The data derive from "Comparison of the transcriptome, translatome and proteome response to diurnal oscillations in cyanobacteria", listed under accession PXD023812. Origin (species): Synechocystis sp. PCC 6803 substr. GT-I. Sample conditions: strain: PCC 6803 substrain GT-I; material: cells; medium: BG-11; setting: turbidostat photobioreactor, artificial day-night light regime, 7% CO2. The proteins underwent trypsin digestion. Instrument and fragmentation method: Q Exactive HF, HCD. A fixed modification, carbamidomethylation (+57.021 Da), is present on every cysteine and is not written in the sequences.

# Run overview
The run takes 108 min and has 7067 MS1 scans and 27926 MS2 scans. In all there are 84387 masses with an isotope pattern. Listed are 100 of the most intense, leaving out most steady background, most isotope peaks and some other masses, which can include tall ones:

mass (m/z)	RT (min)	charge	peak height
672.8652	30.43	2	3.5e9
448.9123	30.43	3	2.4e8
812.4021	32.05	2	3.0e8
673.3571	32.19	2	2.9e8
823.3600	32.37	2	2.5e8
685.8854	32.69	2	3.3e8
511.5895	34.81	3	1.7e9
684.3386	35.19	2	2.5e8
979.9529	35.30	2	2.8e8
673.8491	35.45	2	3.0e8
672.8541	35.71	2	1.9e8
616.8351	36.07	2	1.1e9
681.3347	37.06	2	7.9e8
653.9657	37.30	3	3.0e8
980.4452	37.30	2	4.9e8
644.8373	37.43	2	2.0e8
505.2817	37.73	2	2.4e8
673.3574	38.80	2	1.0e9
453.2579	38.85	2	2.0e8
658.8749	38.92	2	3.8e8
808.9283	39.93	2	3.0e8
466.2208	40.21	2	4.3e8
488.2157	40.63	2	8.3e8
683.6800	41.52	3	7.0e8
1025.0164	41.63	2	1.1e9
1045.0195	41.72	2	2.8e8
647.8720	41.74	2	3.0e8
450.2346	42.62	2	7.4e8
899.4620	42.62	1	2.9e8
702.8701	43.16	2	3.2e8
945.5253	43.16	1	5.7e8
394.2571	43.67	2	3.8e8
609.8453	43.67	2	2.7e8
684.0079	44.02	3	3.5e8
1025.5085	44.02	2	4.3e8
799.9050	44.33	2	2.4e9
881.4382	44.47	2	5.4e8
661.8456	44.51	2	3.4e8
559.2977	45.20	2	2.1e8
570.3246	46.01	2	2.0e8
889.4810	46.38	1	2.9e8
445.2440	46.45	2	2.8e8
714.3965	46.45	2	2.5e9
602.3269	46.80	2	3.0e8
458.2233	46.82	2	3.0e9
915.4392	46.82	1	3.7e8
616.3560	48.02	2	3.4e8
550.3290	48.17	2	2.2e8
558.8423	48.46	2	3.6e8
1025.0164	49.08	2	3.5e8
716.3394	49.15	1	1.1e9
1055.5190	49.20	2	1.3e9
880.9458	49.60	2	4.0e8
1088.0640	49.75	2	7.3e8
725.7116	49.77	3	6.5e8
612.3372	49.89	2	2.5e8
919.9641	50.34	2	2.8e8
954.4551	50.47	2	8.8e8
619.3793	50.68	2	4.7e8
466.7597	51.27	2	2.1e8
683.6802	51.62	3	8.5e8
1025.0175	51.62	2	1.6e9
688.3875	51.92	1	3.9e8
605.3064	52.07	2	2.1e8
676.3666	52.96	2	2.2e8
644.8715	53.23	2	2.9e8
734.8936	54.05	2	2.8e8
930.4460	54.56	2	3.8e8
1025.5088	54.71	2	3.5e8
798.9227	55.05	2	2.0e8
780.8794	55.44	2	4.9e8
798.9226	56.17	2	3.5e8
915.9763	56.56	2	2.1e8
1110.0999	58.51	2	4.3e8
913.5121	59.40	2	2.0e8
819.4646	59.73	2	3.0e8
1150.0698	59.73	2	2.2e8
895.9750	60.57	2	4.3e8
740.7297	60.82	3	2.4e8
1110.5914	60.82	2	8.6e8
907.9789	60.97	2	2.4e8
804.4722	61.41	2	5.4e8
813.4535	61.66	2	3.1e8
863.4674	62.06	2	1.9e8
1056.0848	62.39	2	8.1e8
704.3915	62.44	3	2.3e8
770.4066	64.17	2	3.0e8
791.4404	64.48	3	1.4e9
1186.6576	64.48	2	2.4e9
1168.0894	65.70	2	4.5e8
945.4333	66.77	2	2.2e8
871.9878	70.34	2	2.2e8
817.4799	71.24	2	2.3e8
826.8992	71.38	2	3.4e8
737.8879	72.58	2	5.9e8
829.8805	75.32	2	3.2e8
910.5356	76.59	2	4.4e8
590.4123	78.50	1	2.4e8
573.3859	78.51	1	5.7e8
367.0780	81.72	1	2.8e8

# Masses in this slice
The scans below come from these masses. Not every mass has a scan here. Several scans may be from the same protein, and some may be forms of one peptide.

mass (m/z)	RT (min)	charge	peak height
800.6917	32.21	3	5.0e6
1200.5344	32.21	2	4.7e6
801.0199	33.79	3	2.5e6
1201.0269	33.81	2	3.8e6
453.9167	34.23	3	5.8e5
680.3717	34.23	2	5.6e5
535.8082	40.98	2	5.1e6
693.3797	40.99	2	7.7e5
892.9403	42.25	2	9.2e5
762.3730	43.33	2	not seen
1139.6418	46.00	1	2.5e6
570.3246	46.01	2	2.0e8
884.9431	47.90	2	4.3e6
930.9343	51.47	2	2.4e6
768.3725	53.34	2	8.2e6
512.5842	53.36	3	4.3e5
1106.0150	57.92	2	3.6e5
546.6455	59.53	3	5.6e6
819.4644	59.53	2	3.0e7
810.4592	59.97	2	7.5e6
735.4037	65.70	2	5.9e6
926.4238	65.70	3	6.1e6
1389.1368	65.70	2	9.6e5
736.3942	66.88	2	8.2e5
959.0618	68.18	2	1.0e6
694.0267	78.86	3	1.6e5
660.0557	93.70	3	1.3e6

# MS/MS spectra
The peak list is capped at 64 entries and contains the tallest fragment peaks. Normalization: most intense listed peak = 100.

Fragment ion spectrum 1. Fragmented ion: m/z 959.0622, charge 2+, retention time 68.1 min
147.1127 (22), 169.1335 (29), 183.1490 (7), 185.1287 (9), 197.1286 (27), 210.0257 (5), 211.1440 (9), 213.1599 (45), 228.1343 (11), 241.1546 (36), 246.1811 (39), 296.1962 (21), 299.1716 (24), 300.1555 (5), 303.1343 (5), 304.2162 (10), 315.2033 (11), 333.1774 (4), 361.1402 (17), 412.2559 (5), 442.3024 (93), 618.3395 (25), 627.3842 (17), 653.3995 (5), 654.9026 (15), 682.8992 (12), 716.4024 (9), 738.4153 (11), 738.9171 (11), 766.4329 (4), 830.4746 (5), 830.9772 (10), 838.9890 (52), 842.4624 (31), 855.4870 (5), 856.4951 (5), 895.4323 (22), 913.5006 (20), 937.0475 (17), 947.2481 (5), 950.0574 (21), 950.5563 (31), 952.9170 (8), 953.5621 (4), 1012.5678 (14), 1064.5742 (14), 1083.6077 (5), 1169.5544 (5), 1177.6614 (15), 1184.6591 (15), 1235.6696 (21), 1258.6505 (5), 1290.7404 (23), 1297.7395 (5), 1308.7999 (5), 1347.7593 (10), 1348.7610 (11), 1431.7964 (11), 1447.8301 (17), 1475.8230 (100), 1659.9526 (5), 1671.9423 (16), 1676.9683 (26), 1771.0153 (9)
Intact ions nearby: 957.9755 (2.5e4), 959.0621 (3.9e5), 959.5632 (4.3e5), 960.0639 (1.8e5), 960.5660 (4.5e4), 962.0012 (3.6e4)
Rank 1: (+26.02)-LTPVGDRLGELLGQPVVK [moderate]
From: Phosphoglycerate kinase (pgk, P74421), if the peptide is right
Peak identities:
b14: 1475.8230
y4: 442.3024
y16(2+): 838.9890
a2: 213.1599
y2: 246.1811
b2: 241.1546
parent-NH3(2+): 950.5563
int PV-CO: 169.1335
int PV: 197.1286
y16: 1676.9683
int LGQ: 299.1716
b12: 1290.7404
y1: 147.1127
parent-H2O(2+): 950.0574
int PVV: 296.1962
a14: 1447.8301
y6: 627.3842
b16: 1671.9423
y12(2+): 654.9026
b11: 1177.6614
b10: 1064.5742
b14(2+) M+1: 738.9171
b14(2+): 738.4153
b13 M+1: 1348.7610
b13: 1347.7593
b17: 1771.0153
int LLGQ: 412.2559
y12: 1308.7999
y16-NH3: 1659.9526
int LGE: 300.1555
y16-NH3(2+): 830.4746

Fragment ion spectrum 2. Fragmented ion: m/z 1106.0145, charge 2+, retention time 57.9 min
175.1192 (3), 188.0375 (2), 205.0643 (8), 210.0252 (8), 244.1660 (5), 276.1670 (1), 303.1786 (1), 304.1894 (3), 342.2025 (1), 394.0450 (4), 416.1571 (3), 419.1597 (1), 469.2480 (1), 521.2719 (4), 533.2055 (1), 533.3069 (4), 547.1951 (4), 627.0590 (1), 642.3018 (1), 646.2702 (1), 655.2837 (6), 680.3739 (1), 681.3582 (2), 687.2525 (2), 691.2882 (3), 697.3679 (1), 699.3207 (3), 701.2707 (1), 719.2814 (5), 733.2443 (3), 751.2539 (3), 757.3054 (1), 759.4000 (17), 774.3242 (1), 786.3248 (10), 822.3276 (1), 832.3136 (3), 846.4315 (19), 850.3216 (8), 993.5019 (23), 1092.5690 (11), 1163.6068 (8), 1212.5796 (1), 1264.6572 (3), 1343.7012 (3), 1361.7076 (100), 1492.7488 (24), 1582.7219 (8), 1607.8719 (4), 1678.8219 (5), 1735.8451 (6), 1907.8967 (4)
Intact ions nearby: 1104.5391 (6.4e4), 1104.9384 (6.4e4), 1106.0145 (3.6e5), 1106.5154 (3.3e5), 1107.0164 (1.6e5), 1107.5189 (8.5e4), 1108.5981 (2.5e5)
Rank 1: GM(+15.99)VN(+0.98)GGWMPTAVFSPESGITR [very strong]
From: Perosamine synthetase (rfbE, P72893)
Peak identities:
y13: 1361.7076
y14: 1492.7488
y9: 993.5019
y8: 846.4315
y7: 759.4000
y10: 1092.5690
b8-CH4SO: 786.3248
y11: 1163.6068
b8: 850.3216
b2: 205.0643
y16: 1735.8451
b7-CH4SO: 655.2837
y15: 1678.8219
b7: 719.2814
y18: 1907.8967
y5: 533.3069
y12: 1264.6572
b8-H2O: 832.3136
y1: 175.1192
a7: 691.2882
int N(+0.98)GGW: 416.1571
y13-H2O: 1343.7012
y13(2+): 681.3582
a8: 822.3276
b7-H2O: 701.2707
y2: 276.1670
b6: 533.2055
b4: 419.1597

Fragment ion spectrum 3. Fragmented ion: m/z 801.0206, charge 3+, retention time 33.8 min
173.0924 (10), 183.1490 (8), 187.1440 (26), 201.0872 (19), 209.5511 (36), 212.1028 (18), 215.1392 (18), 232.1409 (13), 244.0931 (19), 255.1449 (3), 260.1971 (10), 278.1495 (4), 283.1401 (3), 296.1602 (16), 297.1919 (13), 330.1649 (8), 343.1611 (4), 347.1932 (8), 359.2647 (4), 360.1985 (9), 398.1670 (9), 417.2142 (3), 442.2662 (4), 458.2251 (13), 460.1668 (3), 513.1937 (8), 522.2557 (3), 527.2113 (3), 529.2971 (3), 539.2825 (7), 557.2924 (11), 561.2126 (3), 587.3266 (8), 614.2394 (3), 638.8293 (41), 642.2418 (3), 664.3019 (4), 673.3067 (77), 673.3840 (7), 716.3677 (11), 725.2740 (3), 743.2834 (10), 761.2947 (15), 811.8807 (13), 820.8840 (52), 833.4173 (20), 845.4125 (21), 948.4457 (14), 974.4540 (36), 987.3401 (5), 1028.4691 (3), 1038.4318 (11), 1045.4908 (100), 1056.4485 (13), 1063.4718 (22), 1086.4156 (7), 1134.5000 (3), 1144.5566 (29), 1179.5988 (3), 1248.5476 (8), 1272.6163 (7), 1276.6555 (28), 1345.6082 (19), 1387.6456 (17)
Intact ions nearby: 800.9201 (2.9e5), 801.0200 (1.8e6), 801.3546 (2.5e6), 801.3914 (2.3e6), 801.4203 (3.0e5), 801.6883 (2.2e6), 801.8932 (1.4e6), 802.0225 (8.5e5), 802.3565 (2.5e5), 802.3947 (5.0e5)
Rank 1: AEAGSEDTPPTPGGAN(+0.98)DCGGAEVIK [strong]
From: General secretion pathway protein G (hofG, P73704)
Peak identities:
y14(2+): 673.3067
y17(2+): 820.8840
y10: 1063.4718
y8: 833.4173
y14: 1345.6082
b2: 201.0872
int GAN(+0.98): 244.0931
int PGG: 212.1028
int TPP: 296.1602
b8: 761.2947
y9: 948.4457
y17-H2O(2+): 811.8807
b11: 1056.4485
b11-H2O: 1038.4318
y2: 260.1971
a2: 173.0924
b8-H2O: 743.2834
b5-H2O: 398.1670
y13: 1248.5476
int PGGAN(+0.98)D: 513.1937
y7: 673.3840
int TPP-H2O: 278.1495
y14-H2O(2+): 664.3019
y3: 359.2647
y8(2+): 417.2142
int PGGA: 283.1401
y11: 1134.5000
b6-H2O: 527.2113
b7-H2O: 642.2418

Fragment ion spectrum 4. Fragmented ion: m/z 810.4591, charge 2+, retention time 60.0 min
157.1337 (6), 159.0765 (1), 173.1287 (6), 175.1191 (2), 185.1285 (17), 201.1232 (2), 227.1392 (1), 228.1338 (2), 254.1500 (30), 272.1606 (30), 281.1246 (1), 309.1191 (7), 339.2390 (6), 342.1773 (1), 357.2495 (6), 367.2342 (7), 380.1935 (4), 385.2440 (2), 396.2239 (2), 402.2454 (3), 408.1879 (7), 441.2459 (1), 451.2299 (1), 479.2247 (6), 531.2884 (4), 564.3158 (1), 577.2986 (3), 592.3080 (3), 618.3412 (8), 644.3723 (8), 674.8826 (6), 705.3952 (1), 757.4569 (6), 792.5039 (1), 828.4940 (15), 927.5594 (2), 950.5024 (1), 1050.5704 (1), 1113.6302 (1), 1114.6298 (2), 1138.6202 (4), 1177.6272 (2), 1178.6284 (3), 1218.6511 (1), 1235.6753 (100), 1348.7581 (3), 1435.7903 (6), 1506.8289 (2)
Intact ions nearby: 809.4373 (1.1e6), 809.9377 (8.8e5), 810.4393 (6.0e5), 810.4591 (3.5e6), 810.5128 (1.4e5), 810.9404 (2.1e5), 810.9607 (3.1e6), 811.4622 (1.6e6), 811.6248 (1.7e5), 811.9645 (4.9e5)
Rank 1: IASLPN(-17.03)GGVALLENLR [moderate]
From: Phosphoglycerate kinase (pgk, P74421), if the peptide is right
Peak identities:
y12: 1235.6753
b3-H2O: 254.1500
b3: 272.1606
b2: 185.1285
y7: 828.4940
y12(2+): 618.3412
y5: 644.3723
b4-H2O: 367.2342
int PN(-17.03)GG: 309.1191
int PN(-17.03)GGV: 408.1879
y13(2+): 674.8826
a4: 357.2495
int SL-CO: 173.1287
y6: 757.4569
y14: 1435.7903
a2: 157.1337
int PN(-17.03)GGVA: 479.2247
y11: 1138.6202
y4: 531.2884
y3: 402.2454
y13: 1348.7581
y1: 175.1191
int SL: 201.1232
y8: 927.5594
y15: 1506.8289
b4: 385.2440
int NL: 228.1338
int AS: 159.0765

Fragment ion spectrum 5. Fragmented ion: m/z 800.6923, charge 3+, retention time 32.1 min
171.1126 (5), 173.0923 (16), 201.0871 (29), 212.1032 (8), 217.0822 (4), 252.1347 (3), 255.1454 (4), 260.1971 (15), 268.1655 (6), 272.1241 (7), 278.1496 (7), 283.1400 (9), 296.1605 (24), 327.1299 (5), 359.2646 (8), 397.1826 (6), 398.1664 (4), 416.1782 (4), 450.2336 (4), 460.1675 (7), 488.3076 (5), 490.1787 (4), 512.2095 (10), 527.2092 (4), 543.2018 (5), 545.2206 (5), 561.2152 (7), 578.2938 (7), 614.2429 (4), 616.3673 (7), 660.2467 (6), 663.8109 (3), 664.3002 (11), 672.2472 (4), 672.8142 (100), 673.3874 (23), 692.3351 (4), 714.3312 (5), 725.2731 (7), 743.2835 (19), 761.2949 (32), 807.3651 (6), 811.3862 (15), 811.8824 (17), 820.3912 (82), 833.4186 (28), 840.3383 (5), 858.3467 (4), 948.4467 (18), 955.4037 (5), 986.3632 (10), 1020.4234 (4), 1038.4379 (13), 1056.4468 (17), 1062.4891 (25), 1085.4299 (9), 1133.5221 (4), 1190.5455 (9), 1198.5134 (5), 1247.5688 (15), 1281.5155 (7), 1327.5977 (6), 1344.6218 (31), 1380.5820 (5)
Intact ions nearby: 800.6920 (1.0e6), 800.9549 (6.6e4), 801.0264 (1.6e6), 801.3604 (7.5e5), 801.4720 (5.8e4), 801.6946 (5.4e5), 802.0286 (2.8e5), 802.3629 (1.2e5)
Compared with scan 3, this peptide measures about 0.98 Da lighter. Shared peaks include that scan's b2, b8, b11, y2, y3, y7, y8 and y9. Moved by the same mass, divided by the ion's charge: that scan's y10 to 1062.4891, y11 to 1133.5221, y13 to 1247.5688, y14 to 1344.6218, y14(2+) to 672.8142.
Rank 1: AEAGSEDTPPTPGGANDCGGAEVIK [very strong]
From: General secretion pathway protein G (hofG, P73704)
Peak identities:
y14(2+): 672.8142
y17(2+): 820.3912
b8: 761.2949
y14: 1344.6218
b2: 201.0871
y8: 833.4186
y10: 1062.4891
int TPP: 296.1605
y7: 673.3874
b8-H2O: 743.2835
y9: 948.4467
y17-NH3(2+): 811.8824
b11: 1056.4468
a2: 173.0923
y2: 260.1971
y17-H2O(2+): 811.3862
y13: 1247.5688
b11-H2O: 1038.4379
y14-NH3(2+): 664.3002
int PGGAND: 512.2095
y12: 1190.5455
int PGGA: 283.1400
int PGG: 212.1032
y3: 359.2646
int TPP-H2O: 278.1496
b3: 272.1241
y6: 616.3673
int PGGAN: 397.1826
y14-NH3: 1327.5977
b7: 660.2467
b10: 955.4037
y4: 488.3076
y15-H2O(2+): 714.3312
b6: 545.2206
b9-H2O: 840.3383
b5-H2O: 398.1664
b6-H2O: 527.2092
b9: 858.3467
y11: 1133.5221
int SE: 217.0822
b5: 416.1782
int PPTPG: 450.2336
y14-H2O(2+): 663.8109

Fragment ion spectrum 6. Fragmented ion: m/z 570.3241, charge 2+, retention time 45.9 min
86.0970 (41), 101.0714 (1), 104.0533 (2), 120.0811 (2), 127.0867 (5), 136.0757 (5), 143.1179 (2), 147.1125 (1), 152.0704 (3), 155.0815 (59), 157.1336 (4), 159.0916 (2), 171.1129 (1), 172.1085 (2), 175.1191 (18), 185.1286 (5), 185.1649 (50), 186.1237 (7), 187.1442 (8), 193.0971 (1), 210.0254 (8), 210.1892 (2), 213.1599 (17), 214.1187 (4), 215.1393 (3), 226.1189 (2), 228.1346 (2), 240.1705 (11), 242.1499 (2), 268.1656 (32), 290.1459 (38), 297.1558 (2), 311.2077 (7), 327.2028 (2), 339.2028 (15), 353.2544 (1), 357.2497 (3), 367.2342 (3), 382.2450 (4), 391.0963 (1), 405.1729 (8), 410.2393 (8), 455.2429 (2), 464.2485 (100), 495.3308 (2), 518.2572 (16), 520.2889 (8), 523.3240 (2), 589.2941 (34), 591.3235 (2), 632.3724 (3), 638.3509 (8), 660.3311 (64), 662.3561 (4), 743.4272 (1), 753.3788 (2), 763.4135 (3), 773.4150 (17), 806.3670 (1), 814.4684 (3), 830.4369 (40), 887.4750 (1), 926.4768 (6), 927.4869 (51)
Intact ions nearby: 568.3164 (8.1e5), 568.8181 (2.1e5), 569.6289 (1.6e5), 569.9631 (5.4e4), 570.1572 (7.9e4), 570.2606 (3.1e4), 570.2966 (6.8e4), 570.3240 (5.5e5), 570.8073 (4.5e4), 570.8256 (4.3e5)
Rank 1: VLPGIAALDDR [very strong]
From: Phosphoglycerate kinase (pgk, P74421)
Peak identities:
y9(2+): 464.2485
y6: 660.3311
int PG: 155.0815
y9: 927.4869
a2: 185.1649
imm. L/I: 86.0970
y8: 830.4369
y2: 290.1459
y5: 589.2941
int LPG: 268.1656
y1: 175.1191
b2: 213.1599
y7: 773.4150
y4: 518.2572
int PGIA: 339.2028
y3: 405.1729
int PGIAA: 410.2393
int PG-CO: 127.0867
int IA: 185.1286
int IA-CO: 157.1336
b4: 367.2342
int PGIAAL: 523.3240
y9-H2O(2+): 455.2429
int GIA: 242.1499
int GI-CO: 143.1179
int GI: 171.1129

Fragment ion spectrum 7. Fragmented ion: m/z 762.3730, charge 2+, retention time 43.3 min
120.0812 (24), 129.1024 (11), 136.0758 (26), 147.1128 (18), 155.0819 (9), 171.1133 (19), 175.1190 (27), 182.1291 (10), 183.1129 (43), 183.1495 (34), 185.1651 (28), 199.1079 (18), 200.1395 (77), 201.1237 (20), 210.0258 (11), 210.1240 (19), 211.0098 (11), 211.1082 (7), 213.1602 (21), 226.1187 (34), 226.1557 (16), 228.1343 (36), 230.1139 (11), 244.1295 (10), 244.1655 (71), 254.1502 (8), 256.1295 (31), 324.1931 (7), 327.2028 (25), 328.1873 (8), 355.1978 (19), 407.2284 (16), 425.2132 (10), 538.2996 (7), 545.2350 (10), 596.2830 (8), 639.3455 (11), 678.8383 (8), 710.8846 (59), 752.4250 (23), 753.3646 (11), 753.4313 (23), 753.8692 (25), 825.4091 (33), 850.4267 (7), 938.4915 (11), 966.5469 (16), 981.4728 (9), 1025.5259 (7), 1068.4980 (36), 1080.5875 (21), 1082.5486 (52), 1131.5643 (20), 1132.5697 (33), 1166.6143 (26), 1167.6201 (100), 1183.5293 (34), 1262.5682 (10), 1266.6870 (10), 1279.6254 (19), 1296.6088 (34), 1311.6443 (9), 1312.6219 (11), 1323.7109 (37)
Rank 1: QVIDSMTDNLYPK [very strong]
From: Perosamine synthetase (rfbE, P72893)
Peak identities:
a2: 200.1395
y2: 244.1655
b2: 228.1343
y9: 1068.4980
y11: 1296.6088
y10: 1183.5293
imm. Y: 136.0758
b2-H2O: 210.1240
y1: 147.1128
y3: 407.2284
y2-H2O: 226.1557
y1-H2O: 129.1024
parent-H2O(2+): 753.3646
b11-H2O: 1262.5682
y8: 981.4728
int VID: 328.1873
y7: 850.4267
b3-NH3: 324.1931
b2-NH3: 211.1082

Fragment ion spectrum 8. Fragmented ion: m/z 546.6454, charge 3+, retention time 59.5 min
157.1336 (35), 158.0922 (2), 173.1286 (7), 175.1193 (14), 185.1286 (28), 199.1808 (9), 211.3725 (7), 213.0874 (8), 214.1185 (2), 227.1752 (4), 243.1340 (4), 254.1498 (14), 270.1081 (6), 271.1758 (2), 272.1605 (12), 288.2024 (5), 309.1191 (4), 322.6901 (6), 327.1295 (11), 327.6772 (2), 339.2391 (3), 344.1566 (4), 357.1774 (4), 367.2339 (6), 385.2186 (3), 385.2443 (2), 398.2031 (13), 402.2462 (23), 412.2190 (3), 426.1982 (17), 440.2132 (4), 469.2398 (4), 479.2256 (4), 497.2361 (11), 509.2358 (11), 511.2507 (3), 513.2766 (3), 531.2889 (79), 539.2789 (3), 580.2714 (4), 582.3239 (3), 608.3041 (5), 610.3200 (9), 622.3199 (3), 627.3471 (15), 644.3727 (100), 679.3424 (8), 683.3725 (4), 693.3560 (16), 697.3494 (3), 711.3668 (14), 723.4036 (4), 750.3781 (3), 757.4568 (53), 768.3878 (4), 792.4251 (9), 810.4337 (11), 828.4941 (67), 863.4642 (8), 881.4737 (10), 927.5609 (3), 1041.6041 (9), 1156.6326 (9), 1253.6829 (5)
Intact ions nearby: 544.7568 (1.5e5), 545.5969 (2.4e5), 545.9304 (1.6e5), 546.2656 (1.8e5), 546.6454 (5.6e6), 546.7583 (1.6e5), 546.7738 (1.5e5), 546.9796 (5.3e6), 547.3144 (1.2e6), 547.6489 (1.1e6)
Rank 1: IASLPN(+0.98)GGVALLENLR [very strong]
From: Phosphoglycerate kinase (pgk, P74421)
Peak identities:
y5: 644.3727
y4: 531.2889
y7: 828.4941
y6: 757.4568
a2: 157.1336
b2: 185.1286
y3: 402.2462
int PN(+0.98)GGV: 426.1982
b8-H2O: 693.3560
y12(2+): 627.3471
b3-H2O: 254.1498
b8: 711.3668
y1: 175.1193
b3: 272.1605
int PN(+0.98)GGVA: 497.2361
int PN(+0.98)GG: 327.1295
b9: 810.4337
b10: 881.4737
y11: 1156.6326
y10: 1041.6041
int LL-CO: 199.1808
b9-H2O: 792.4251
int PN(+0.98): 213.0874
b10-H2O: 863.4642
int PN(+0.98)G: 270.1081
y5(2+): 322.6901
b4-H2O: 367.2339
y2: 288.2024
y12: 1253.6829
int LE: 243.1340
int LEN: 357.1774
a8: 683.3725
int LL: 227.1752
y3-NH3: 385.2186
y8: 927.5609
y4-H2O: 513.2766
y2-NH3: 271.1758
b4: 385.2443
y1-NH3: 158.0922
int GGV: 214.1185

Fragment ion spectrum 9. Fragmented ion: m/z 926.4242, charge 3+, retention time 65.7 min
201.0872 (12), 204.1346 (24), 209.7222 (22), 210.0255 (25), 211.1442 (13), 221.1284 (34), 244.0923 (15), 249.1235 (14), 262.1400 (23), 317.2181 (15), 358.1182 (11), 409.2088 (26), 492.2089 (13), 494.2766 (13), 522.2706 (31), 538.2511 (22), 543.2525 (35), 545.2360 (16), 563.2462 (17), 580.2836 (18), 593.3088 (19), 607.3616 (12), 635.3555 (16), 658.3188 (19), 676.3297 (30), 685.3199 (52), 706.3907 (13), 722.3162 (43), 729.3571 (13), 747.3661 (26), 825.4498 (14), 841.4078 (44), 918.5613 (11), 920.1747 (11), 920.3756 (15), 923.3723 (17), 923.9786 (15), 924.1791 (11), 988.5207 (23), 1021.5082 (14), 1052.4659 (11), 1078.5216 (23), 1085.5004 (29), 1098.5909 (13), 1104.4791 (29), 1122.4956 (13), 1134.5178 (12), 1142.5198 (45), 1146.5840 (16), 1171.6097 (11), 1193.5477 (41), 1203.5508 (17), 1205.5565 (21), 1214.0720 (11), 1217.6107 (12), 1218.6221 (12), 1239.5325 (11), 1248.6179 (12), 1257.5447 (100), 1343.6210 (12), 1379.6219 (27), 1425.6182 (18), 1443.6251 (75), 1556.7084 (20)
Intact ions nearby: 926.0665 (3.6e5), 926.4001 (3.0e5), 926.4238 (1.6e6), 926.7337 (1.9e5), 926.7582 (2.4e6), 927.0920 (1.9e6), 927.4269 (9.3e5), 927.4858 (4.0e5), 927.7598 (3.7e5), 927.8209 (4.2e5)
Rank 1: TFQDALAGCGTVIWN(+0.98)GPM(+15.99)GVFEFDK [strong]
From: Phosphoglycerate kinase (pgk, P74421)
Peak identities:
y11: 1257.5447
y12: 1443.6251
y5: 685.3199
y10: 1142.5198
y7: 841.4078
y12(2+): 722.3162
y11-CH4SO: 1193.5477
y9(2+): 543.2525
a2: 221.1284
b6: 676.3297
y9: 1085.5004
b11-H2O: 1104.4791
y12-CH4SO: 1379.6219
b7: 747.3661
y3: 409.2088
y10-CH4SO: 1078.5216
y2: 262.1400
y4: 538.2511
y13: 1556.7084
b6-H2O: 658.3188
y12-H2O: 1425.6182
b5: 563.2462
b12-H2O: 1203.5508
b5-H2O: 545.2360
int QD: 244.0923
b2: 249.1235
b11: 1122.4956
b4: 492.2089
b7-H2O: 729.3571
y21-H2O(2+): 1134.5178
y11-H2O: 1239.5325

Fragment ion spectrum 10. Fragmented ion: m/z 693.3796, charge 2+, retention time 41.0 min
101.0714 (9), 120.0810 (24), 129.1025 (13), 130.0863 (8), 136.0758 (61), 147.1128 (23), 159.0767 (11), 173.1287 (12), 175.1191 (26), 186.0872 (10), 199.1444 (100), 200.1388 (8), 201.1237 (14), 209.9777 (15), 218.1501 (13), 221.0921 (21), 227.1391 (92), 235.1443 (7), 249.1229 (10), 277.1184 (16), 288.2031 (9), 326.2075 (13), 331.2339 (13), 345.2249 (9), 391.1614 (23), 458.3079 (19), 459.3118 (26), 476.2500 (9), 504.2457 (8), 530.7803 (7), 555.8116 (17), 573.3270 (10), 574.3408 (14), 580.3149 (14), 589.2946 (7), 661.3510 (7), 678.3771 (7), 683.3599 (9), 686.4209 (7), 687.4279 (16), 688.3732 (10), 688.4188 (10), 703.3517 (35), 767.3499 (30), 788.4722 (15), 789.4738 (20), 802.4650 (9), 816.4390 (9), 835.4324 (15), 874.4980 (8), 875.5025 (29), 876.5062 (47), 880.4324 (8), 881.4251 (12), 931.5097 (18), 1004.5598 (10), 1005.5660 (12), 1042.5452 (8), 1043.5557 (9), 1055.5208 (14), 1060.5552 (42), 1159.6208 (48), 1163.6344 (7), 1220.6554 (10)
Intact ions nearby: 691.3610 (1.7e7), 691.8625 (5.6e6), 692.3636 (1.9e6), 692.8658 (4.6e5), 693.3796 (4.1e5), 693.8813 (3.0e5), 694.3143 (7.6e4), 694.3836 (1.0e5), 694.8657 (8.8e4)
Rank 1: (+26.02)-SLVEEDKLDLAK [moderate]
From: Phosphoglycerate kinase (pgk, P74421), if the peptide is right
Peak identities:
a2: 199.1444
b2: 227.1391
y10: 1159.6208
y9: 1060.5552
y1: 147.1128
y8: 931.5097
y10(2+): 580.3149
b9: 1055.5208
y2-NH3: 201.1237
y3: 331.2339
y1-H2O: 129.1025
y2: 218.1501
b3: 326.2075
y7: 802.4650
y9-H2O M+1: 1043.5557
y2-H2O: 200.1388
y9-H2O: 1042.5452
y1-NH3: 130.0863
y9(2+): 530.7803

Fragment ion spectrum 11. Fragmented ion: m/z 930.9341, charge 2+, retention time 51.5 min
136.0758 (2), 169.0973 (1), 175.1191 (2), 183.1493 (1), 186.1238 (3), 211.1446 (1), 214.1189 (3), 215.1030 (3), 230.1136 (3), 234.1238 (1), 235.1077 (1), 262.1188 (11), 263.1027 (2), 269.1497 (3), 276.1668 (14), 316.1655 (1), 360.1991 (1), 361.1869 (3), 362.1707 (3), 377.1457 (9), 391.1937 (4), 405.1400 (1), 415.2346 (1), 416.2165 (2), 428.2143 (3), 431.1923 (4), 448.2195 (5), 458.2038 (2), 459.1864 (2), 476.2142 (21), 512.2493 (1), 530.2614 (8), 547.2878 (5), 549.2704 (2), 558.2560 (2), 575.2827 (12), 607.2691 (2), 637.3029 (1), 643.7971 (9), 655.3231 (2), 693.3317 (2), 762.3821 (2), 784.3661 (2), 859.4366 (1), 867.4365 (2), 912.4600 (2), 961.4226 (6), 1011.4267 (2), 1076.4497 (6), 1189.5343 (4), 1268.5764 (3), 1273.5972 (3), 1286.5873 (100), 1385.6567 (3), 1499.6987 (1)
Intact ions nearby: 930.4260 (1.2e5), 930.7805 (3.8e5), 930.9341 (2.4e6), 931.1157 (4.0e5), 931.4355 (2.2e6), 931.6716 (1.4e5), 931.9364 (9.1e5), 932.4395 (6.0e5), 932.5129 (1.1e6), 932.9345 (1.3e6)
Rank 1: VDFNVPLDN(-17.03)GSITDDTR [moderate]
From: Phosphoglycerate kinase (pgk, P74421), if the peptide is right
Peak identities:
y12: 1286.5873
b4: 476.2142
y2: 276.1668
b5: 575.2827
int FN: 262.1188
y12(2+): 643.7971
int DFN: 377.1457
y9: 961.4226
y10: 1076.4497
a5: 547.2878
a4: 448.2195
y3: 391.1937
y11: 1189.5343
int FNV: 361.1869
b3: 362.1707
y13: 1385.6567
b2: 215.1030
int NV: 214.1189
y12-H2O: 1268.5764
int NV-CO: 186.1238
b5-NH3: 558.2560
b4-NH3: 459.1864
int DF: 263.1027
y5: 607.2691
y1: 175.1191
b4-H2O: 458.2038
y13(2+): 693.3317
int PL-CO: 183.1493
int FN-CO: 234.1238
y14: 1499.6987
int DF-CO: 235.1077
int PL: 211.1446

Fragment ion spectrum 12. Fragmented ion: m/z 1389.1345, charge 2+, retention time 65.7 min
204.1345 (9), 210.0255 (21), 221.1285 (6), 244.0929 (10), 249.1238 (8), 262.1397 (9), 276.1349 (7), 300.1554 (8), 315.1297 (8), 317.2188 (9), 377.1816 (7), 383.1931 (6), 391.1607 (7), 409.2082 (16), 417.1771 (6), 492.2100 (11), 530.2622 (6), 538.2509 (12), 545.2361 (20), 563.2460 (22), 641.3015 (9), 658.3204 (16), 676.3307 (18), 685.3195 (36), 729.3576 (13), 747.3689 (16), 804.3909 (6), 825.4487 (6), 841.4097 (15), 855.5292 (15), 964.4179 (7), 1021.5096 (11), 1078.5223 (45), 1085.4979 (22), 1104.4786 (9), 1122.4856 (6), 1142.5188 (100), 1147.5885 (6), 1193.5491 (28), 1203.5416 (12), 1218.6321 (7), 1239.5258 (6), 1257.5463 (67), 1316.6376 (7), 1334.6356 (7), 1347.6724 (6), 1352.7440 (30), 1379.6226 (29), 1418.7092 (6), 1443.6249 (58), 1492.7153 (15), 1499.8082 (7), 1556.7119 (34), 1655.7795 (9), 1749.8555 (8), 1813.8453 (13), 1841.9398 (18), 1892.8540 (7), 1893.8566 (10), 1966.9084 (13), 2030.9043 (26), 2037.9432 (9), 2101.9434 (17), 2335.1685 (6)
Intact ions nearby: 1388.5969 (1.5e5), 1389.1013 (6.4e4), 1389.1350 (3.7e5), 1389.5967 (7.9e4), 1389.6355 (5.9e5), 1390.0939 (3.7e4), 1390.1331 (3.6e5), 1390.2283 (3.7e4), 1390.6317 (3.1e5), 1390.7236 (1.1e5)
The same neutral mass as scan 9, at another charge and at about the same time. Recurring here: that scan's y4, y5, y7, y9, y10, y11, y12 and y13.
Rank 1: TFQDALAGCGTVIWN(+0.98)GPM(+15.99)GVFEFDK [very strong]
From: Phosphoglycerate kinase (pgk, P74421)
Peak identities:
y10: 1142.5188
y11: 1257.5463
y12: 1443.6249
y10-CH4SO: 1078.5223
y5: 685.3195
y13: 1556.7119
y12-CH4SO: 1379.6226
y11-CH4SO: 1193.5491
y18: 2030.9043
y9: 1085.4979
b5: 563.2460
b5-H2O: 545.2361
b6: 676.3307
y19: 2101.9434
b6-H2O: 658.3204
b7: 747.3689
y3: 409.2082
y13-CH4SO: 1492.7153
y7: 841.4097
y18-CH4SO: 1966.9084
b7-H2O: 729.3576
y16: 1813.8453
y4: 538.2509
b12-H2O: 1203.5416
b4: 492.2100
int QD: 244.0929
b11-H2O: 1104.4786
y19-CH4SO: 2037.9432
y14: 1655.7795
y2: 262.1397
int QDA: 315.1297
b2: 249.1238
y16-CH4SO: 1749.8555
int DAL: 300.1554
int FQD: 391.1607
b9: 964.4179
b13: 1334.6356
b3: 377.1816
int FQ: 276.1349
b13-H2O: 1316.6376
b11: 1122.4856
y11-H2O: 1239.5258
b8: 804.3909
a2: 221.1285

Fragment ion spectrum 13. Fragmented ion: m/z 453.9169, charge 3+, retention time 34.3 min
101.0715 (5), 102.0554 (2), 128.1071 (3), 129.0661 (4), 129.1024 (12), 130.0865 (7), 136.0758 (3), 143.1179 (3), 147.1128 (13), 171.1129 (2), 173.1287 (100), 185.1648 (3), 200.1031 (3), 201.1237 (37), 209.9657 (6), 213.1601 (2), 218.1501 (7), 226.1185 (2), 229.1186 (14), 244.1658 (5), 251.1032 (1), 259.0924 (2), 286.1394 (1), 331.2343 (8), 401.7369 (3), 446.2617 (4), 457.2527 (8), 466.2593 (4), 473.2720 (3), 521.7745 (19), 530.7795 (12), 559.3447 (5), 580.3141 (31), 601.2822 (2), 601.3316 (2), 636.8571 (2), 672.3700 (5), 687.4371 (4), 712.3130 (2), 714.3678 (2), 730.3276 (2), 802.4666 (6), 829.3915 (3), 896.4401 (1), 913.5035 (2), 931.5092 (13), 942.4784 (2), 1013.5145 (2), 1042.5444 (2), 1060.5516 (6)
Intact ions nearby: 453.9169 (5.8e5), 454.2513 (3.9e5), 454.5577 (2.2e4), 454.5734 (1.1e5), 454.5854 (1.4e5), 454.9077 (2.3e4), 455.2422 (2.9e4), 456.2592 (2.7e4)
Rank 1: SLVEEDKLDLAK [very strong]
From: Phosphoglycerate kinase (pgk, P74421)
Peak identities:
a2: 173.1287
b2: 201.1237
y10(2+): 580.3141
y9-H2O(2+): 521.7745
int VE: 229.1186
y8: 931.5092
y1: 147.1128
y1-H2O: 129.1024
y9(2+): 530.7795
y8-H2O(2+): 457.2527
y3: 331.2343
y1-NH3: 130.0865
y2: 218.1501
y9: 1060.5516
y7: 802.4666
y5: 559.3447
y4: 446.2617
y8(2+): 466.2593
y6: 687.4371
int LV-CO: 185.1648
y7(2+): 401.7369
y8-H2O: 913.5035
y9-H2O: 1042.5444
imm. E: 102.0554
y11(2+): 636.8571
int LV: 213.1601
int EE: 259.0924

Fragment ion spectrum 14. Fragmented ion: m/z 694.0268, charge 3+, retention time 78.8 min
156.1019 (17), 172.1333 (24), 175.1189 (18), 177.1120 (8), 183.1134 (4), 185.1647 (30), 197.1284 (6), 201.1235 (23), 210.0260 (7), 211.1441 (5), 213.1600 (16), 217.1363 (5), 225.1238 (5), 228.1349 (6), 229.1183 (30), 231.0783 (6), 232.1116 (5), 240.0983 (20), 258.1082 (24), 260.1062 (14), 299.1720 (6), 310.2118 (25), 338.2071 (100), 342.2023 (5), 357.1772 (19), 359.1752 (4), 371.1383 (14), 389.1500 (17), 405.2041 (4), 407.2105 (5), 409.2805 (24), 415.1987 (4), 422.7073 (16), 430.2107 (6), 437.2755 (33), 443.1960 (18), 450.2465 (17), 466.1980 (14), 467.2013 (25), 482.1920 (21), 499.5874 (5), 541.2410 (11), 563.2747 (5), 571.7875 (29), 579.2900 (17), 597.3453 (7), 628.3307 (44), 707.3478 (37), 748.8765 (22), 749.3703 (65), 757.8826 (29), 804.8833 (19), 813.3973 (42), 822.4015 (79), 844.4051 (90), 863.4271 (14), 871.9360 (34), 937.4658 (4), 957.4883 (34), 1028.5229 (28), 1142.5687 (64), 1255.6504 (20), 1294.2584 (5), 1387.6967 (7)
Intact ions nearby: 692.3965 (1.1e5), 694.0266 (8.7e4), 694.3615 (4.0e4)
Rank 1: (-17.03)-QIIVEQMINAIHQEFQR [very strong]
From: Slr0909 protein (slr0909, Q55375)
Peak identities:
b3: 338.2071
y6: 844.4051
y13(2+): 822.4015
y12-NH3(2+): 749.3703
y9: 1142.5687
y10(2+): 628.3307
y13-H2O(2+): 813.3973
y5: 707.3478
y7: 957.4883
y14(2+): 871.9360
b4: 437.2755
int IV-CO: 185.1647
int VE: 229.1183
y9(2+): 571.7875
y12(2+): 757.8826
y8: 1028.5229
a3: 310.2118
int EQ: 258.1082
a4: 409.2805
int VE-CO: 201.1235
y12-H2O(2+): 748.8765
int EQ-H2O: 240.0983
y10: 1255.6504
int VEQ: 357.1772
y1: 175.1189
y3: 450.2465
int EQM: 389.1500
y4: 579.2900
int IV: 213.1600
y6(2+): 422.7073
int EQM-H2O: 371.1383
int QM: 260.1062
y14-NH3(2+): 863.4271
int IN: 228.1349
int MINA: 430.2107
a2: 197.1284
int INA: 299.1720
y9-NH3(2+): 563.2747
int QM-CO: 232.1116
b2: 225.1238
int IVE: 342.2023
int MIN: 359.1752

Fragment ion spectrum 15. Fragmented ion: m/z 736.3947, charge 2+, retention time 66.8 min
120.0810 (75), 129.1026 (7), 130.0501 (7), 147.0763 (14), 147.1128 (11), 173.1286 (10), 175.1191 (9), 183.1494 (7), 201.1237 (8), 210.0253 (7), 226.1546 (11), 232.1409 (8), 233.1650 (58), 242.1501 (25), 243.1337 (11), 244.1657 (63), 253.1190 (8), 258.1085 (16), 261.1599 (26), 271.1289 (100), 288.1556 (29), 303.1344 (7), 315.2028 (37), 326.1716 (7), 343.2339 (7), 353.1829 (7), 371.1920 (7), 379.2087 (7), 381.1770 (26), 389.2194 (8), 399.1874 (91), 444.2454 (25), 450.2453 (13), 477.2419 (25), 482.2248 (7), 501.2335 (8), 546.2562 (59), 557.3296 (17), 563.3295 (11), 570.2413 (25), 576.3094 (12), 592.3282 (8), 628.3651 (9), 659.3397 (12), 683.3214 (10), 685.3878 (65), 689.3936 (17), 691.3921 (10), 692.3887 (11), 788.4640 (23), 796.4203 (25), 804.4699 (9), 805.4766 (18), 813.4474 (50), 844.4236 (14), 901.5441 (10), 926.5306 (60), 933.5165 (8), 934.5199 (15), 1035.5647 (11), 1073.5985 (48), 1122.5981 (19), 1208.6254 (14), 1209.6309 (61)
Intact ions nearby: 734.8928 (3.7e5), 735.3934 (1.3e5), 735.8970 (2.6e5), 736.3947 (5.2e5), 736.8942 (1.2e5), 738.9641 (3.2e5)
Rank 1: (+27.99)-ELQFLQGAIEAPK [strong]
From: Phosphoglycerate kinase (pgk, P74421)
Peak identities:
b2: 271.1289
b3: 399.1874
imm. F: 120.0810
y7: 685.3878
y2: 244.1657
y9: 926.5306
b4: 546.2562
int FL-CO: 233.1650
y8: 813.4474
y10: 1073.5985
y3: 315.2028
b3-H2O: 381.1770
int FL: 261.1599
y4: 444.2454
y8-NH3: 796.4203
int LQ: 242.1501
y5: 557.3296
b7: 844.4236
b5: 659.3397
y1: 147.1128
a2: 243.1337
y2-H2O: 226.1546
y6: 628.3651
int LQF: 389.2194
y11-H2O(2+): 592.3282
b2-H2O: 253.1190
a1: 130.0501
a3: 371.1920
y1-H2O: 129.1026

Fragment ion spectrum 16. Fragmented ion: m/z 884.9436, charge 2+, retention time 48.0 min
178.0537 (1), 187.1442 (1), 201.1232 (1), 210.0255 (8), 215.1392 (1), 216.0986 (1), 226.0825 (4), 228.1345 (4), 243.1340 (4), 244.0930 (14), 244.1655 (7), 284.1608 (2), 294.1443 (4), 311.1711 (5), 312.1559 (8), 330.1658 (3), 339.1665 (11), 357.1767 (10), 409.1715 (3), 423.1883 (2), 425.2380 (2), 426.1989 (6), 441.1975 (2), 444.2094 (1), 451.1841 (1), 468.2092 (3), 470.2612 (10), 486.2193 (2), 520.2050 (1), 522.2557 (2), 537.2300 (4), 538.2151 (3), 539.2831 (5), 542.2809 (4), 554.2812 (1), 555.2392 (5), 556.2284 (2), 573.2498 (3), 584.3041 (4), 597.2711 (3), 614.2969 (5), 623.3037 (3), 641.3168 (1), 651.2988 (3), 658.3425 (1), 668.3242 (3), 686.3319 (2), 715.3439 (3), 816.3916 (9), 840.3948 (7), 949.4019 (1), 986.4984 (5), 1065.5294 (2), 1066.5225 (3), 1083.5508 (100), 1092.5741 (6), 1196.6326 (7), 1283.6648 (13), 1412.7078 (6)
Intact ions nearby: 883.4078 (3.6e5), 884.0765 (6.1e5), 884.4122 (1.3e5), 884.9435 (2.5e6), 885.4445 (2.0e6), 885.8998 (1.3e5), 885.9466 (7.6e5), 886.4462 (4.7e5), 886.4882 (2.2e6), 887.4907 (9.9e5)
Rank 1: ENLESLPGITMNPEPK [very strong]
From: Perosamine synthetase (rfbE, P72893)
Peak identities:
y10: 1083.5508
b2: 244.0930
y12: 1283.6648
b3-H2O: 339.1665
y4: 470.2612
b3: 357.1767
y7: 816.3916
int LES-H2O: 312.1559
y11: 1196.6326
y2: 244.1655
y13: 1412.7078
b5-H2O: 555.2392
y9: 986.4984
int PGITMN: 614.2969
b2-H2O: 226.0825
y5: 584.3041
int NL: 228.1345
y10(2+): 542.2809
int LE: 243.1340
y6: 715.3439
b6-H2O: 668.3242
b5: 573.2498
y10-NH3: 1066.5225
int LES: 330.1658
b4-H2O: 468.2092
y10-H2O: 1065.5294
b4: 486.2193
b5-NH3: 556.2284
b6: 686.3319
int IT: 215.1392
a2: 216.0986
int IT-CO: 187.1442
int SL: 201.1232
a6: 658.3425
int NLES: 444.2094

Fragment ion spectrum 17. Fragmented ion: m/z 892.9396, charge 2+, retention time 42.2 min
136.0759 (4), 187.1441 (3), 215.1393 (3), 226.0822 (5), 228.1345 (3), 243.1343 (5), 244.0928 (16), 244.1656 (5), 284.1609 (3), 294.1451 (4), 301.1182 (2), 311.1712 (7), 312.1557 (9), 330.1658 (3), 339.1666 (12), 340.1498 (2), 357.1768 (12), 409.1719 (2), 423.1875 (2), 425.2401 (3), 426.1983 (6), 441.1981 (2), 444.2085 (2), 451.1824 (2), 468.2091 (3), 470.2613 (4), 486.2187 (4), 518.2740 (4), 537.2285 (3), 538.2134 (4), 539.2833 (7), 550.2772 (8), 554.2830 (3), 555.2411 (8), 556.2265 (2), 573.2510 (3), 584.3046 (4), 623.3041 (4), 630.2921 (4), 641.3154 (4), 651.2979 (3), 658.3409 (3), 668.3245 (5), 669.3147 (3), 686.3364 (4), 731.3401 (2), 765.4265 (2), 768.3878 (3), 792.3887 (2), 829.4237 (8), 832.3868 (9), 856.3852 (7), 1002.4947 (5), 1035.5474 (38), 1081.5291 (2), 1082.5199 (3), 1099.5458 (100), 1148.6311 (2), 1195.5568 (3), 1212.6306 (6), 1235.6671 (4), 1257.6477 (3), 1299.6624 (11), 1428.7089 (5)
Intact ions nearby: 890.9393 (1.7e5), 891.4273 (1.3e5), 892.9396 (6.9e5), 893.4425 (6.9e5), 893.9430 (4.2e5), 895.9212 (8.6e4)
Compared with scan 16, the neutral mass is about 15.99 Da heavier. Recurring here: scan 16's b2, b3, b4, b5, b6, y2, y4 and y5. Shifted by that mass, divided by the ion's charge: scan 16's y6 to 731.3401, y7 to 832.3868, y9 to 1002.4947, y10 to 1099.5458, y10(2+) to 550.2772.
Rank 1: ENLESLPGITM(+15.99)NPEPK [very strong]
From: Perosamine synthetase (rfbE, P72893)
Peak identities:
y10: 1099.5458
y10-CH4SO: 1035.5474
b2: 244.0928
b3-H2O: 339.1666
b3: 357.1768
y12: 1299.6624
int LES-H2O: 312.1557
y7: 832.3868
b5-H2O: 555.2411
y10(2+): 550.2772
y11: 1212.6306
b6-H2O: 668.3245
y2: 244.1656
y13: 1428.7089
y9: 1002.4947
int LE: 243.1343
b2-H2O: 226.0822
int PGITM(+15.99)N: 630.2921
y12-CH4SO: 1235.6671
b4: 486.2187
y10-CH4SO(2+): 518.2740
y5: 584.3046
y4: 470.2613
b6: 686.3364
b5: 573.2510
int NL: 228.1345
int IT-CO: 187.1441
b4-H2O: 468.2091
int IT: 215.1393
y10-NH3: 1082.5199
a6: 658.3409
int LES: 330.1658
b6-NH3: 669.3147
y7-CH4SO: 768.3878
b5-NH3: 556.2265
y11-CH4SO: 1148.6311
y10-H2O: 1081.5291
int NLES: 444.2085
b3-NH3: 340.1498
y6: 731.3401

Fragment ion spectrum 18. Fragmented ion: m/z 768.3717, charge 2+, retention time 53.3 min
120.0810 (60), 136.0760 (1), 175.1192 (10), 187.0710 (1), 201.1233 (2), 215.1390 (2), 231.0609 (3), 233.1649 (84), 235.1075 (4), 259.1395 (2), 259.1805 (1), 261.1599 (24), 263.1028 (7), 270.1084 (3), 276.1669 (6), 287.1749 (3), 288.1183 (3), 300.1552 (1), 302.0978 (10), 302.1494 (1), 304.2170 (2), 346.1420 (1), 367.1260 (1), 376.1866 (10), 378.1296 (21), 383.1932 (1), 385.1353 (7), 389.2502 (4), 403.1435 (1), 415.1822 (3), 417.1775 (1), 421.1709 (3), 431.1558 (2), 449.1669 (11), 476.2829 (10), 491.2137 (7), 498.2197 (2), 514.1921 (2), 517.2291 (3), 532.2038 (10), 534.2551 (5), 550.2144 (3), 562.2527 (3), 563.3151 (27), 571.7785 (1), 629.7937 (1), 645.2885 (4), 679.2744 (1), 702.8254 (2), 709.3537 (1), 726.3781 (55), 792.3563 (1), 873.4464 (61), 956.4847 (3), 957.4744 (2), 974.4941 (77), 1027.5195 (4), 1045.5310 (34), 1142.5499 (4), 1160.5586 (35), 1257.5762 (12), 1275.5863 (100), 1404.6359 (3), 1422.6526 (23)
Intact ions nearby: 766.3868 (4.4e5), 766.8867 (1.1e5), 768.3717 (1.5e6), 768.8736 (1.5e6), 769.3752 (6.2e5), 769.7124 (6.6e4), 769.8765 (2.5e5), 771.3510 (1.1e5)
Rank 1: IFDDATFYSSLTR [very strong]
From: Slr0909 protein (slr0909, Q55375)
Peak identities:
y11: 1275.5863
a2: 233.1649
y8: 974.4941
y7: 873.4464
imm. F: 120.0810
y6: 726.3781
y10: 1160.5586
y9: 1045.5310
y5: 563.3151
b2: 261.1599
y12: 1422.6526
int FDD: 378.1296
y11-H2O: 1257.5762
int FDDA: 449.1669
b3: 376.1866
y4: 476.2829
int DDA: 302.0978
y1: 175.1192
int FD: 263.1028
b4: 491.2137
y2: 276.1669
a5: 534.2551
y3: 389.2502
y10-H2O: 1142.5499
int FD-CO: 235.1075
y9-H2O: 1027.5195
b6-H2O: 645.2885
int DAT: 288.1183
y12-H2O: 1404.6359
int DAT-H2O: 270.1084
b5: 562.2527
int DD: 231.0609
y8-H2O: 956.4847
y8-NH3: 957.4744
y12-H2O(2+): 702.8254
int LT: 215.1390
y2-NH3: 259.1395
int SL: 201.1233
imm. Y: 136.0760
y6-NH3: 709.3537
b7-H2O: 792.3563
y10-H2O(2+): 571.7785
int DA: 187.0710
int DDAT: 403.1435

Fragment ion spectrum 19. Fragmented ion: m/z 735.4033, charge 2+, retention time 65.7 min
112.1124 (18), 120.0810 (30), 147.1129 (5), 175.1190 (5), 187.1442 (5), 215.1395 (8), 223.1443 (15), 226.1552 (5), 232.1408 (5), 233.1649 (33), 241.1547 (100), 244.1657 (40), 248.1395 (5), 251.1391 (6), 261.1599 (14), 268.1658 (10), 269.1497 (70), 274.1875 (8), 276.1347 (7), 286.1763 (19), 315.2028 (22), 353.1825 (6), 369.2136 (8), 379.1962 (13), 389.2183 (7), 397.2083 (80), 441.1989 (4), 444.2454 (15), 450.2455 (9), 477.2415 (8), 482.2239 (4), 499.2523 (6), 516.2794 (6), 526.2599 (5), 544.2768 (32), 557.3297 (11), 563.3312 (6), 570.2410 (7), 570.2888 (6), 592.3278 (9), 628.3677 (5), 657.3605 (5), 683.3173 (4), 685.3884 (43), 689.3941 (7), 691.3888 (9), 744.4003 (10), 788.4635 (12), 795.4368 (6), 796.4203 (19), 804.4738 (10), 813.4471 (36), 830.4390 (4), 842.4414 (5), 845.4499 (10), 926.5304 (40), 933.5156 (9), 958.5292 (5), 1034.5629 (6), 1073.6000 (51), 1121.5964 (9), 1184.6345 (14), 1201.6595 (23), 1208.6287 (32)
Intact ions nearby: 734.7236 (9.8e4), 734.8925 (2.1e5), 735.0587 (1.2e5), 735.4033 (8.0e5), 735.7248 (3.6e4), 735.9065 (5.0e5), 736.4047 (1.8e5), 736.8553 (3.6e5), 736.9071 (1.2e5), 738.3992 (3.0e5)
Compared with scan 15, this peptide measures about 1.98 Da lighter. Recurring here: scan 15's y3, y4, y5, y6, y7, y8, y9 and y10. Shifted by that mass: scan 15's b2 to 269.1497, b3 to 397.2083, b4 to 544.2768, b5 to 657.3605, b7 to 842.4414.
Rank 1: (+26.02)-ELQFLQGAIEAPK [strong]
From: Phosphoglycerate kinase (pgk, P74421)
Peak identities:
a2: 241.1547
b3: 397.2083
b2: 269.1497
y10: 1073.6000
y7: 685.3884
y9: 926.5304
y2: 244.1657
y8: 813.4471
int FL-CO: 233.1649
b4: 544.2768
b11-H2O: 1208.6287
imm. F: 120.0810
y11: 1201.6595
y3: 315.2028
y8-NH3: 796.4203
y4: 444.2454
int FL: 261.1599
y11-NH3: 1184.6345
b3-H2O: 379.1962
y5: 557.3297
y11-H2O(2+): 592.3278
a3: 369.2136
int LQF: 389.2183
int QF: 276.1347
a4: 516.2794
b2-H2O: 251.1391
y8-H2O: 795.4368
y6: 628.3677
int QF-CO: 248.1395
y1: 147.1129
b7: 842.4414
y2-H2O: 226.1552
b5: 657.3605

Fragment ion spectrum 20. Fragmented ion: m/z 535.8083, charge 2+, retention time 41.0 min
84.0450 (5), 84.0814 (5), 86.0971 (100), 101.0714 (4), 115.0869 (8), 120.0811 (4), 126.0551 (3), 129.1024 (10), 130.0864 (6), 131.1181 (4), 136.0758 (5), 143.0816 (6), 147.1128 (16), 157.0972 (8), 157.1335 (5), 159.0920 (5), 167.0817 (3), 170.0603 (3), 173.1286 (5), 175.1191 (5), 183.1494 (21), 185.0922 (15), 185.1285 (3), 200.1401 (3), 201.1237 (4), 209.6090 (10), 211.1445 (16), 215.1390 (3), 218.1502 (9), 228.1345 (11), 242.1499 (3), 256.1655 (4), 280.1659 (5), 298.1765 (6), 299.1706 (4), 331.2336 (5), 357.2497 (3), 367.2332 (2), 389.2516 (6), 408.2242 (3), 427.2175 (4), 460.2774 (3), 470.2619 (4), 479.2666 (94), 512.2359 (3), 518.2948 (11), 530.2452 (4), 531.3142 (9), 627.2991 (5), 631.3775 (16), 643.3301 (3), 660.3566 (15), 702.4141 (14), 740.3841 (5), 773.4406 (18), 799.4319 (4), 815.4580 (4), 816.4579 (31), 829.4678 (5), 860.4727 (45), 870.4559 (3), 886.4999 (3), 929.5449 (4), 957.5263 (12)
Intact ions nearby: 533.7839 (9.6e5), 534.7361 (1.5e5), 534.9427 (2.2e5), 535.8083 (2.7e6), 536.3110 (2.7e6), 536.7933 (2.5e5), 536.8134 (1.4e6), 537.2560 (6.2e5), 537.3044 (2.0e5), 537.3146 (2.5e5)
Rank 1: LPSLEAEIAK [very strong]
From: UPF0150 protein ssl0259 (ssl0259, P74458)
Peak identities:
imm. L/I: 86.0971
y9(2+): 479.2666
y8: 860.4727
a2: 183.1494
y7: 773.4406
y1: 147.1128
b2: 211.1445
int PS: 185.0922
y6: 660.3566
y9: 957.5263
y1-H2O: 129.1024
y5: 531.3142
y2: 218.1502
int PS-CO: 157.0972
y1-NH3: 130.0864
b3: 298.1765
imm. K-NH3: 84.0814
int PSLEAE: 627.2991
b3-H2O: 280.1659
int IA-CO: 157.1335
y3: 331.2336
imm. E-H2O: 84.0450
b7: 740.3841
y2-NH3: 201.1237
y9-H2O(2+): 470.2619
int PSLE: 427.2175
y2-H2O: 200.1401
int IA: 185.1285
y4: 460.2774
y6-NH3: 643.3301
int PS-H2O: 167.0817
Looks chimeric with: AAINALETLR (2+), giving b2 143.0816, y1 175.1191, b3 256.1655, y3 389.2516, y4 518.2948, y5 631.3775, y6 702.4141, y7 816.4579, y8 929.5449

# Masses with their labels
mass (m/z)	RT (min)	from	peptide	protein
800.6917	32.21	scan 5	AEAGSEDTPPTPGGANDCGGAEVIK	hofG
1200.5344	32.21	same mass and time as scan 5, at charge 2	AEAGSEDTPPTPGGANDCGGAEVIK	hofG
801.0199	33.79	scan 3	AEAGSEDTPPTPGGAN(+0.98)DCGGAEVIK	hofG
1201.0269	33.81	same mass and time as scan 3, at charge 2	AEAGSEDTPPTPGGAN(+0.98)DCGGAEVIK	hofG
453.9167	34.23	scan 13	SLVEEDKLDLAK	pgk
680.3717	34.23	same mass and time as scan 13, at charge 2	SLVEEDKLDLAK	pgk
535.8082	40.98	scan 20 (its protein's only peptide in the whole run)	LPSLEAEIAK	ssl0259 (rests on one peptide)
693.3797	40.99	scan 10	(+26.02)-SLVEEDKLDLAK (uncertain)	pgk, if the peptide is right
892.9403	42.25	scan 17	ENLESLPGITM(+15.99)NPEPK	rfbE
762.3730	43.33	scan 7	QVIDSMTDNLYPK	rfbE
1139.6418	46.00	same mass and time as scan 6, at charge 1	VLPGIAALDDR	pgk
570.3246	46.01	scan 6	VLPGIAALDDR	pgk
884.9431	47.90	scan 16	ENLESLPGITMNPEPK	rfbE
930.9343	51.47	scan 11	VDFNVPLDN(-17.03)GSITDDTR (uncertain)	pgk, if the peptide is right
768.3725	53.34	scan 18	IFDDATFYSSLTR	Slr0909 protein (Q55375)
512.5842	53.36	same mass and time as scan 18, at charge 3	IFDDATFYSSLTR	Slr0909 protein (Q55375)
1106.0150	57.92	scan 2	GM(+15.99)VN(+0.98)GGWMPTAVFSPESGITR	rfbE
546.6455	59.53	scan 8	IASLPN(+0.98)GGVALLENLR	pgk
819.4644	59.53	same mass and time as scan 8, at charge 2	IASLPN(+0.98)GGVALLENLR	pgk
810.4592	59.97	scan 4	IASLPN(-17.03)GGVALLENLR (uncertain)	pgk, if the peptide is right
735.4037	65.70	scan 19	(+26.02)-ELQFLQGAIEAPK	pgk
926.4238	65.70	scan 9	TFQDALAGCGTVIWN(+0.98)GPM(+15.99)GVFEFDK	pgk
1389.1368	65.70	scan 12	TFQDALAGCGTVIWN(+0.98)GPM(+15.99)GVFEFDK	pgk
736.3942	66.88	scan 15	(+27.99)-ELQFLQGAIEAPK	pgk
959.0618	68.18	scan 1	(+26.02)-LTPVGDRLGELLGQPVVK (uncertain)	pgk, if the peptide is right
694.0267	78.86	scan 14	(-17.03)-QIIVEQMINAIHQEFQR	Slr0909 protein (Q55375)
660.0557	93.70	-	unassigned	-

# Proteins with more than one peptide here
- Scans 2, 7, 16 and 17: 3 peptides of Perosamine synthetase (rfbE, P72893). These scans cover residues 264-300 and 359-371 of its 378 residues.
- Scans 6, 8, 9, 12, 13, 15 and 19: 5 peptides of Phosphoglycerate kinase (pgk, P74421). These scans cover residues 107-122, 179-191, 241-252, 307-331 and 391-401 of its 401 residues. Scans 1, 4, 10 and 11 may belong here too.
- Scans 14 and 18: 2 peptides of Slr0909 protein (slr0909, Q55375). These scans cover residues 90-106 and 288-300 of its 450 residues.